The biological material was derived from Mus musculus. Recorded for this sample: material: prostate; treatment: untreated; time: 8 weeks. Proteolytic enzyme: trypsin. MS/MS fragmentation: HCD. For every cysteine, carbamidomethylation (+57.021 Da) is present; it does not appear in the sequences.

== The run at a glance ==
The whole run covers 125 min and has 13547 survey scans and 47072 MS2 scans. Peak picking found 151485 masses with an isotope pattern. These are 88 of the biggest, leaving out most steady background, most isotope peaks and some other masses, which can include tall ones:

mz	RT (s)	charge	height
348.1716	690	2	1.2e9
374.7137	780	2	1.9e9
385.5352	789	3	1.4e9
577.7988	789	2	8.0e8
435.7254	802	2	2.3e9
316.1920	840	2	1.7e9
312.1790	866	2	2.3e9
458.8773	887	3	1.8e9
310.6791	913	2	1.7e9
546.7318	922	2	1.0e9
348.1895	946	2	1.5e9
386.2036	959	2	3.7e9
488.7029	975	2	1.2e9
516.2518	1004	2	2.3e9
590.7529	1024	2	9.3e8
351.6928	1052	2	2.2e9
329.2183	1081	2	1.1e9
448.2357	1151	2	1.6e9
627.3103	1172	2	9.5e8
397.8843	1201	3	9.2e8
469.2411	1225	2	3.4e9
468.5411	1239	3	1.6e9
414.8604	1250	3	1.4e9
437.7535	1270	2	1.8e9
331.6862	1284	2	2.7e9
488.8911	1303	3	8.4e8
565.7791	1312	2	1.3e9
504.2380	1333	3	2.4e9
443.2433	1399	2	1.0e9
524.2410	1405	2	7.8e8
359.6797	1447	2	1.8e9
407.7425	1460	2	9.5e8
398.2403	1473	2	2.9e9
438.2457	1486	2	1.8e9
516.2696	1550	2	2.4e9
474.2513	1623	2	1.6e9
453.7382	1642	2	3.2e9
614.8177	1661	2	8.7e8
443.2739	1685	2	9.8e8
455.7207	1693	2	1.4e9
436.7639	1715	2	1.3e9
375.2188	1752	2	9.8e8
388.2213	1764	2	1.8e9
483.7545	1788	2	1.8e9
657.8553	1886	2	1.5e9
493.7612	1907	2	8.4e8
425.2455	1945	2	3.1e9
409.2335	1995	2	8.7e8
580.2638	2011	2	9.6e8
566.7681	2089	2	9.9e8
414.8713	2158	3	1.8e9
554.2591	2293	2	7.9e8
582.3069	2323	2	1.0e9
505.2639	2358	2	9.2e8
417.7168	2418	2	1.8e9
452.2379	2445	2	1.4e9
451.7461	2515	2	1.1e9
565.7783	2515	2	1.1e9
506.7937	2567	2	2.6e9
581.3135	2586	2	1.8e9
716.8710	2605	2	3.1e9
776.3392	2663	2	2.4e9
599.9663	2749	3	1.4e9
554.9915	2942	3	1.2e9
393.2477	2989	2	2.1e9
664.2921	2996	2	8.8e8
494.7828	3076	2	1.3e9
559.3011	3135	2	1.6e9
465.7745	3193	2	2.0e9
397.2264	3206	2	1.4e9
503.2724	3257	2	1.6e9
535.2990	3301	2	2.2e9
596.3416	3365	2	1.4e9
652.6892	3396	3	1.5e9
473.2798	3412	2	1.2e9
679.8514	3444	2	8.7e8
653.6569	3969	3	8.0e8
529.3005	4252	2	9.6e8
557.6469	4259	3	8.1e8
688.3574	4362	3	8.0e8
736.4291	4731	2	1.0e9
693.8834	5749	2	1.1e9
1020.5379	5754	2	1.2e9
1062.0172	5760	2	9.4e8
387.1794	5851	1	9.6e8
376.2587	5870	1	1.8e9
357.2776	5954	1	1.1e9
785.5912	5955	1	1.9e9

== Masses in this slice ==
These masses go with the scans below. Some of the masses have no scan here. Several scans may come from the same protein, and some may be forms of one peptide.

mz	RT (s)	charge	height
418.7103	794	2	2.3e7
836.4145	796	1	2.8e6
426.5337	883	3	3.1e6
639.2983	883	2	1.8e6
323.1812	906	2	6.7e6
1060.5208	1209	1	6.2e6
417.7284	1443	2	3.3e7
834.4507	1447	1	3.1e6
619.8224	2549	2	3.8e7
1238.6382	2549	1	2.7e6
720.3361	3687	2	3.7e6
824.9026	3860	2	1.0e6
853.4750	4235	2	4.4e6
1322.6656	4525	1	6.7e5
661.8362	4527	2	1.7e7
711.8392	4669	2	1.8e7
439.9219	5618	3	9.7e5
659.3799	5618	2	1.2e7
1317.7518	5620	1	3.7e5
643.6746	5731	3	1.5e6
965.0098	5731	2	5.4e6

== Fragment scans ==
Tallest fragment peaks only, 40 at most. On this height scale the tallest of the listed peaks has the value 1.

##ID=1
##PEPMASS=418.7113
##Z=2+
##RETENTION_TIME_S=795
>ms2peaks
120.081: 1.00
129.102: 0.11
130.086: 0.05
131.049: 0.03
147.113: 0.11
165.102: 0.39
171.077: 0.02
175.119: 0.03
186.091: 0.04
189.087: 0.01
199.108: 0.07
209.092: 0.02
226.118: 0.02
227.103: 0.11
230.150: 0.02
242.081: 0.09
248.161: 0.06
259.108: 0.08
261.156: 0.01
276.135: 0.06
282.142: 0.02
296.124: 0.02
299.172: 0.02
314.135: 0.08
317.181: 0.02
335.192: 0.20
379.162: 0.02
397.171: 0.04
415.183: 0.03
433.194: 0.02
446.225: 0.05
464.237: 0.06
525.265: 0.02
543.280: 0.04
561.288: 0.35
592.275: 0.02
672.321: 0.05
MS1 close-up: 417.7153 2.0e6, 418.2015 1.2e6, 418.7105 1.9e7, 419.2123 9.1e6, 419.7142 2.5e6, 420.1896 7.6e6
Putative peptide: FQPESTK (99%)
Source protein: Glia-derived nexin (Serpine2, Q07235)
Fragment ions: 120.08: imm. F | 129.10: y1-H2O | 130.09: y1-NH3 | 147.11: y1 | 171.08: int ST-H2O | 189.09: int ST | 199.11: int PE-CO | 209.09: int PE-H2O | 226.12: int QP | 227.10: int PE | 230.15: y2-H2O | 248.16: y2 | 259.11: b2-NH3 | 276.14: b2 | 296.12: int PES-H2O | 314.14: int PES | 317.18: y3-H2O | 335.19: y3 | 415.18: int PEST | 446.23: y4-H2O | 464.24: y4 | 543.28: y5-H2O | 561.29: y5 | 672.32: y6-NH3

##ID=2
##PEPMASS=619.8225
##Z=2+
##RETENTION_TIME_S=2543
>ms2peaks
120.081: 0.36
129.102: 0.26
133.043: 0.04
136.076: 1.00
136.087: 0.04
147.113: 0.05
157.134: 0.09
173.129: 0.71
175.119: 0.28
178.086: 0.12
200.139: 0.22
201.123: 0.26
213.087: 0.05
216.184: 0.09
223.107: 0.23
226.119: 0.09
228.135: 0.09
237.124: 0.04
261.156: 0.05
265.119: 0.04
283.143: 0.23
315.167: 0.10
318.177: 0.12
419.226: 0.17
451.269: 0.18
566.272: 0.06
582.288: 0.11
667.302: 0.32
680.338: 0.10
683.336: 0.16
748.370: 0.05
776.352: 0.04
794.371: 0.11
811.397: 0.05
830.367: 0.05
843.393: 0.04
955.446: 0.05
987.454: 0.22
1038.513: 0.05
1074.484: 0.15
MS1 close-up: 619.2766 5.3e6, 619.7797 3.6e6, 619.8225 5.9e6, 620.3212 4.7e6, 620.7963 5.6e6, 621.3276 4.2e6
Putative peptide: SINITHAM(ox)AHK (90%)
Source protein: Exonuclease 1 (Exo1, Q9QZ11)
Fragment ions: 129.10: y1-H2O | 147.11: y1 | 173.13: a2 | 201.12: b2 | 315.17: b3 | 794.37: y7-NH3 | 811.40: y7 | 1038.51: y9

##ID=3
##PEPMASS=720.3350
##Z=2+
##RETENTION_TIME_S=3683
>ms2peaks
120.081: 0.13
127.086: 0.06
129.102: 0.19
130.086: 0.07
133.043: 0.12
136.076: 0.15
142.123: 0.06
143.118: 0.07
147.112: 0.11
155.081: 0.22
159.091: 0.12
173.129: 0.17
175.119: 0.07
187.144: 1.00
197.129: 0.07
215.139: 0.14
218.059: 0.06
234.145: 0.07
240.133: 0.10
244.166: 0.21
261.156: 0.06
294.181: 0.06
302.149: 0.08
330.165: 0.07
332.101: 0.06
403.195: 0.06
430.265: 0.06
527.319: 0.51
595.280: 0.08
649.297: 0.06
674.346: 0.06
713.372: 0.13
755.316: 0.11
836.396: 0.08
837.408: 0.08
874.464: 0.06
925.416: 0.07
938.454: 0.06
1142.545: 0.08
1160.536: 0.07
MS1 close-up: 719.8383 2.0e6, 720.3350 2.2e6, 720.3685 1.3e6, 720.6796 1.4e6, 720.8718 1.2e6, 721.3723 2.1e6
Putative peptide: TIDSWM(ox)NTMVPK as its M+1 isotope (40%) / TIDSWMNTM(ox)VPK as its M+1 isotope (25%)
The peaks do not settle the modification site.
Source protein: Glia-derived nexin (Serpine2, Q07235), if the peptide is right
Fragment ions for the first candidate: 129.10: y1-H2O | 130.09: y1-NH3 | 147.11: y1 | 159.09: imm. W | 187.14: a2 | 197.13: b2-H2O | 215.14: b2 | 244.17: y2 | 330.17: b3 | 836.40: y7 | 1160.54: y10-CH4SO

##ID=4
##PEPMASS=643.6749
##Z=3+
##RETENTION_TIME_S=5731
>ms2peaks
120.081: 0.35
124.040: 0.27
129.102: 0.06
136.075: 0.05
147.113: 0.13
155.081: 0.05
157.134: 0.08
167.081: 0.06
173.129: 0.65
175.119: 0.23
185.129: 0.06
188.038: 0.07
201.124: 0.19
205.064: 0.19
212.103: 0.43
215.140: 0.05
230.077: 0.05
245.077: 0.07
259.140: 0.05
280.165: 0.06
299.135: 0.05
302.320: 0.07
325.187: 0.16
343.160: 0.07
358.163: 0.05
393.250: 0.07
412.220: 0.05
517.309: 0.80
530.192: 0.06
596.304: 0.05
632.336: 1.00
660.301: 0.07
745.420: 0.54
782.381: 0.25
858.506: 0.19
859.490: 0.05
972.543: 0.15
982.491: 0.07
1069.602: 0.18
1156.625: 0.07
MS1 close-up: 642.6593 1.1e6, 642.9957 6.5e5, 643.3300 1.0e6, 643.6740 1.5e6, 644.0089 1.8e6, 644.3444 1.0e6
Putative peptide: GM(ox)IDNLLSPNLIDGALTR (99%)
Source protein: Glia-derived nexin (Serpine2, Q07235)
Fragment ions: 157.13: int AL-CO | 173.13: int LS-CO | 175.12: y1 | 185.13: int AL | 201.12: int LS | 205.06: b2 | 212.10: int PN | 215.14: int LT | 230.08: int DN | 259.14: y2-NH3 | 299.14: int SPN | 325.19: int PNL | 343.16: int IDN | 412.22: int LSPN | 517.31: y5 | 530.19: b5-NH3 | 596.30: b6-CH4SO | 632.34: y6 | 660.30: b6 | 745.42: y7 | 858.51: y8 | 972.54: y9 | 1069.60: y10 | 1156.63: y11

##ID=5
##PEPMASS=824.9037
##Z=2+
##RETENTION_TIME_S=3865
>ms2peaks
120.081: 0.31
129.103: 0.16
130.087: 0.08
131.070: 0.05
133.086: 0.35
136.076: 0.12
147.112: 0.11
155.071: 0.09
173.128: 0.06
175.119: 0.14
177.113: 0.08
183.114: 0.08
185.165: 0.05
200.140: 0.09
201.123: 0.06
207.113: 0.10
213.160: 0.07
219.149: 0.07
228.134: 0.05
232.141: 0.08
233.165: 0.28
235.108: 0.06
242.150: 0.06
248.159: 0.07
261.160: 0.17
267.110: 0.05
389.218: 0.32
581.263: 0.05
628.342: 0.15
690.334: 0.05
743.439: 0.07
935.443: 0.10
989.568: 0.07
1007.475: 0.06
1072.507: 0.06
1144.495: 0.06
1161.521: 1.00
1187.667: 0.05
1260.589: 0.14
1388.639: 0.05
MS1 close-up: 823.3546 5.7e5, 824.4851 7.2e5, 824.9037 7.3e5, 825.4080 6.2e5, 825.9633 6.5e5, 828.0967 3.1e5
Putative peptide: FIQVPENMSIEEGR (99%)
Source protein: Myotilin (Myot, Q9JIF9)
Fragment ions: 120.08: imm. F | 173.13: int SI-CO | 175.12: y1 | 183.11: int SI-H2O | 200.14: int QV-CO | 201.12: int SI | 228.13: int QV | 232.14: y2 | 233.17: a2 | 242.15: int IQ | 261.16: b2 | 389.22: b3 | 581.26: y10++ | 1144.50: y10-NH3 | 1161.52: y10 | 1260.59: y11 | 1388.64: y12

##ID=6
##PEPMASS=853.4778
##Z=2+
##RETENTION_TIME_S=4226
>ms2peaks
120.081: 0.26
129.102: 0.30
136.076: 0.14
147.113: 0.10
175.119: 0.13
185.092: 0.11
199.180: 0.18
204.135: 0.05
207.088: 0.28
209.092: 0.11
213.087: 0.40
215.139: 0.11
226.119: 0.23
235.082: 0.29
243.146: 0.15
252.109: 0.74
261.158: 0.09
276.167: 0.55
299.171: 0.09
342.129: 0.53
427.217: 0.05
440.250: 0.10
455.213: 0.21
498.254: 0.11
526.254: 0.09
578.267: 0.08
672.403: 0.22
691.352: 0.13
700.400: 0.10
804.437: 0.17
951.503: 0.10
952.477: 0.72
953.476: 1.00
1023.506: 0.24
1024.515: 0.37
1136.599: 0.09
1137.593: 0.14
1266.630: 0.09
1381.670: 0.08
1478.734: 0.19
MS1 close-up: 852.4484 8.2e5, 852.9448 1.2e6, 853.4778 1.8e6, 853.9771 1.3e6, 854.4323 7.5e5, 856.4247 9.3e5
Putative peptide: HNPTGAILFLGQVNKP (90%)
Source protein: Glia-derived nexin (Serpine2, Q07235)
Fragment ions: 120.08: imm. F | 235.08: b2-NH3 | 252.11: b2 | 299.17: int LGQ | 440.25: y4-NH3 | 578.27: b6 | 691.35: b7 | 804.44: b8 | 951.50: b9

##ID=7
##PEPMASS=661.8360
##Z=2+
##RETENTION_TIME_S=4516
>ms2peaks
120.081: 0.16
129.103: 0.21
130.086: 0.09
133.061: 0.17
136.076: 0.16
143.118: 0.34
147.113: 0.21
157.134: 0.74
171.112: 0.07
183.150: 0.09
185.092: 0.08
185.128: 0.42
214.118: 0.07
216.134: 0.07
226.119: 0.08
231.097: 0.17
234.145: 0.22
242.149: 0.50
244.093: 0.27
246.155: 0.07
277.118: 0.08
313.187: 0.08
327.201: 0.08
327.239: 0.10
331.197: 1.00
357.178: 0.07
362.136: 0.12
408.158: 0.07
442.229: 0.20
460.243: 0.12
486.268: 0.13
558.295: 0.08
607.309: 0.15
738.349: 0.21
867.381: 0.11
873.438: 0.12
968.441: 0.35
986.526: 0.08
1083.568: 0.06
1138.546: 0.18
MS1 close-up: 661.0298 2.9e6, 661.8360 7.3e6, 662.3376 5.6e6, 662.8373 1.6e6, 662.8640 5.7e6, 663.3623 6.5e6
Putative peptide: ALGITEMFEPSK (99%)
Source protein: Glia-derived nexin (Serpine2, Q07235)
Fragment ions: 120.08: imm. F | 129.10: y1-H2O | 130.09: y1-NH3 | 143.12: int LG-CO | 147.11: y1 | 157.13: a2 | 171.11: int LG | 185.09: int PS | 185.13: b2 | 216.13: y2-H2O | 231.10: int TE | 234.15: y2 | 242.15: b3 | 277.12: int FE | 313.19: y3-H2O | 331.20: y3 | 362.14: int TEM | 408.16: int EMF | 442.23: y4-H2O | 460.24: y4 | 607.31: y5 | 738.35: y6 | 968.44: y8 | 1138.55: y10

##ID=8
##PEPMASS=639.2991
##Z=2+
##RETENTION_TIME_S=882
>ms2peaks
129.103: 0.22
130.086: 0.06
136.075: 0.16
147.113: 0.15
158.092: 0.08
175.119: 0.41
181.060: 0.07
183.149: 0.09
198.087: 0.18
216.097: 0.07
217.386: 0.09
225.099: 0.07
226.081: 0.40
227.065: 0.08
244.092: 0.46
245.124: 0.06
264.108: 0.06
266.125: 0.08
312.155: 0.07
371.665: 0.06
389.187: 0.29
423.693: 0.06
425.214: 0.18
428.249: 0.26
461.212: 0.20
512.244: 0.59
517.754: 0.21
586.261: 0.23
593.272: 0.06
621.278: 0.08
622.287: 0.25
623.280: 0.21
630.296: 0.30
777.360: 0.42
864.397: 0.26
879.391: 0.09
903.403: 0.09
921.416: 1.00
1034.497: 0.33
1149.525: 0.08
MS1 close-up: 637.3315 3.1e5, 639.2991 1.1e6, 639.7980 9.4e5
Putative peptide: QDIGSHQSYSR (99%)
Source protein: Hematopoietic progenitor cell antigen CD34 (Cd34, Q64314)
Fragment ions: 136.08: imm. Y | 158.09: y1-NH3 | 175.12: y1 | 216.10: a2 | 225.10: int SH | 226.08: b2-H2O | 227.07: b2-NH3 | 244.09: b2 | 245.12: y2-NH3 | 266.13: int HQ | 389.19: y6++ | 423.69: y7-H2O++ | 425.21: y3 | 461.21: y8++ | 512.24: y4 | 517.75: y9++ | 622.29: y5-H2O | 623.28: y5-NH3 | 630.30: precursor-H2O++ | 777.36: y6 | 864.40: y7 | 903.40: y8-H2O | 921.42: y8 | 1034.50: y9 | 1149.53: y10

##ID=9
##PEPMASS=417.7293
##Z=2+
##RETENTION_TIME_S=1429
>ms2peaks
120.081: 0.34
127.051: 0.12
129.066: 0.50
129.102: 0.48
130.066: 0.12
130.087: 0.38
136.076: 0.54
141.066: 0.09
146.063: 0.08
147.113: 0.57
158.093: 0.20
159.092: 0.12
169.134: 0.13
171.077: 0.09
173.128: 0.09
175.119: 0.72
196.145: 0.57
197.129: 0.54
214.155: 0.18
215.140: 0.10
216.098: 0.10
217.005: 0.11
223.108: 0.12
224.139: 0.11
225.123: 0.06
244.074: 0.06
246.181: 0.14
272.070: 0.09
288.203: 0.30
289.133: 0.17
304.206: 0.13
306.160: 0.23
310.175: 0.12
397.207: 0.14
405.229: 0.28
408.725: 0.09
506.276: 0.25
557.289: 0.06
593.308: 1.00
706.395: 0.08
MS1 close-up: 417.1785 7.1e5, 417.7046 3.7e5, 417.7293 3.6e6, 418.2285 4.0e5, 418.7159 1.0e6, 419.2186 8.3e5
Putative peptide: QLSTVMR (99%)
Source protein: Glia-derived nexin (Serpine2, Q07235)
Fragment ions: 158.09: y1-NH3 | 175.12: y1 | 214.16: a2 | 224.14: b2-H2O | 225.12: b2-NH3 | 289.13: y2-NH3 | 306.16: y2 | 405.23: y3 | 408.73: precursor-H2O++ | 506.28: y4 | 593.31: y5 | 706.40: y6

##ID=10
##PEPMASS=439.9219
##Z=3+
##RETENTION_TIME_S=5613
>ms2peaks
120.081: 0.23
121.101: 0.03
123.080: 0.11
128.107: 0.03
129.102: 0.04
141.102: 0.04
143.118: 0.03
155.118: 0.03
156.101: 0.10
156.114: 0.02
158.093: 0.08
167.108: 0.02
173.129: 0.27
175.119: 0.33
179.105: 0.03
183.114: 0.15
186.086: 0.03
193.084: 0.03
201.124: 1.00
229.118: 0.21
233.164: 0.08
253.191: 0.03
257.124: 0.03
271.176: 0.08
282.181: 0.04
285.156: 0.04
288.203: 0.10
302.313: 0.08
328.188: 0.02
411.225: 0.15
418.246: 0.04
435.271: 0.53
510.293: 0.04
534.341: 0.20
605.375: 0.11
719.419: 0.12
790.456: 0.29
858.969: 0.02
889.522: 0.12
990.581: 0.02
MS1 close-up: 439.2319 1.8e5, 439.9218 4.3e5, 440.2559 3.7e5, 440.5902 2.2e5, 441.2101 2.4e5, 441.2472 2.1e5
Putative peptide: DIVTVANAVFLR (99%)
Source protein: Glia-derived nexin (Serpine2, Q07235)
Fragment ions: 120.08: imm. F | 158.09: y1-NH3 | 175.12: y1 | 186.09: int AN | 201.12: a2 | 229.12: b2 | 257.12: int ANA | 271.18: y2-NH3 | 285.16: int VAN | 288.20: y2 | 328.19: b3 | 411.23: b4-H2O | 418.25: y3-NH3 | 435.27: y3 | 510.29: b5-H2O | 534.34: y4 | 605.38: y5 | 719.42: y6 | 790.46: y7 | 889.52: y8 | 990.58: y9

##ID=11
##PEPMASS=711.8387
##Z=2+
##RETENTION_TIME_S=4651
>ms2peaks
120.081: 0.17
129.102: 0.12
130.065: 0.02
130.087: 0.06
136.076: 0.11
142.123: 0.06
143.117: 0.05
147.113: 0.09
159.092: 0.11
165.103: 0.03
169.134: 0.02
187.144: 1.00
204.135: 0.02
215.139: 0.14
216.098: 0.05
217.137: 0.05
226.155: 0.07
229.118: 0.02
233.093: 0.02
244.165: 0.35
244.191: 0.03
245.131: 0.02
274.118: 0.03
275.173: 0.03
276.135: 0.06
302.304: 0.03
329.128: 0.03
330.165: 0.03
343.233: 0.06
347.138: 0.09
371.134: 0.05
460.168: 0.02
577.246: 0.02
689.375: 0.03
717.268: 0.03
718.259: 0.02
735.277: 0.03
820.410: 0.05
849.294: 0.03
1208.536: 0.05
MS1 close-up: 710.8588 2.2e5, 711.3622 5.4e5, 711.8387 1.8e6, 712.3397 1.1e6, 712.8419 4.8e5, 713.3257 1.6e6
Putative peptide: TIDSWMNTMVPK (99%)
Source protein: Glia-derived nexin (Serpine2, Q07235)
Fragment ions: 129.10: y1-H2O | 130.09: y1-NH3 | 147.11: y1 | 159.09: imm. W | 187.14: a2 | 215.14: b2 | 216.10: int NT | 226.16: y2-H2O | 229.12: int ID | 233.09: int TM | 244.17: y2 | 274.12: int SW | 329.13: int MNT-H2O | 330.17: b3 | 343.23: y3 | 347.14: int MNT | 689.38: y6 | 820.41: y7 | 1208.54: y10

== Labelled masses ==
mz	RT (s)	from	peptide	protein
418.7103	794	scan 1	FQPESTK	Serpine2
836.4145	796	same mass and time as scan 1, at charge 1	FQPESTK	Serpine2
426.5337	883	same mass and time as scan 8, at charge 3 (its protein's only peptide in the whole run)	QDIGSHQSYSR	Cd34 (rests on one peptide)
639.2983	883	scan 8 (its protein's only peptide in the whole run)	QDIGSHQSYSR	Cd34 (rests on one peptide)
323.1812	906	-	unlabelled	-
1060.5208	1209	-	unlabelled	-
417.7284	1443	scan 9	QLSTVMR	Serpine2
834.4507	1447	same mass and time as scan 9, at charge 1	QLSTVMR	Serpine2
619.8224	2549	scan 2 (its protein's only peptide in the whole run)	SINITHAM(ox)AHK	Exo1 (rests on one peptide)
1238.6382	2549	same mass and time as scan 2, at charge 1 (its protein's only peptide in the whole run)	SINITHAM(ox)AHK	Exo1 (rests on one peptide)
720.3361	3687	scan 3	TIDSWM(ox)NTMVPK as its M+1 isotope (only a guess)	Serpine2, if the peptide is right
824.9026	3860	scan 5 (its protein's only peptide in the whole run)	FIQVPENMSIEEGR	Myot (rests on one peptide)
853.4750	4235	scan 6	HNPTGAILFLGQVNKP	Serpine2
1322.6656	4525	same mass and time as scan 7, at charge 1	ALGITEMFEPSK	Serpine2
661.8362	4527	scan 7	ALGITEMFEPSK	Serpine2
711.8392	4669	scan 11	TIDSWMNTMVPK	Serpine2
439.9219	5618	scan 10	DIVTVANAVFLR	Serpine2
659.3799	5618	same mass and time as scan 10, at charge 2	DIVTVANAVFLR	Serpine2
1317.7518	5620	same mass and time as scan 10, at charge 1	DIVTVANAVFLR	Serpine2
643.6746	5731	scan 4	GM(ox)IDNLLSPNLIDGALTR	Serpine2
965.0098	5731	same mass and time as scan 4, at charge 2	GM(ox)IDNLLSPNLIDGALTR	Serpine2

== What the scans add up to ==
- Scans 1, 4, 6, 7, 9, 10 and 11: 7 peptides of Glia-derived nexin (Serpine2, Q07235). These scans cover residues 76-82, 106-117, 163-180, 197-203, 276-287, 310-321 and 382-397 of its 397 residues. Scan 3 may belong here too.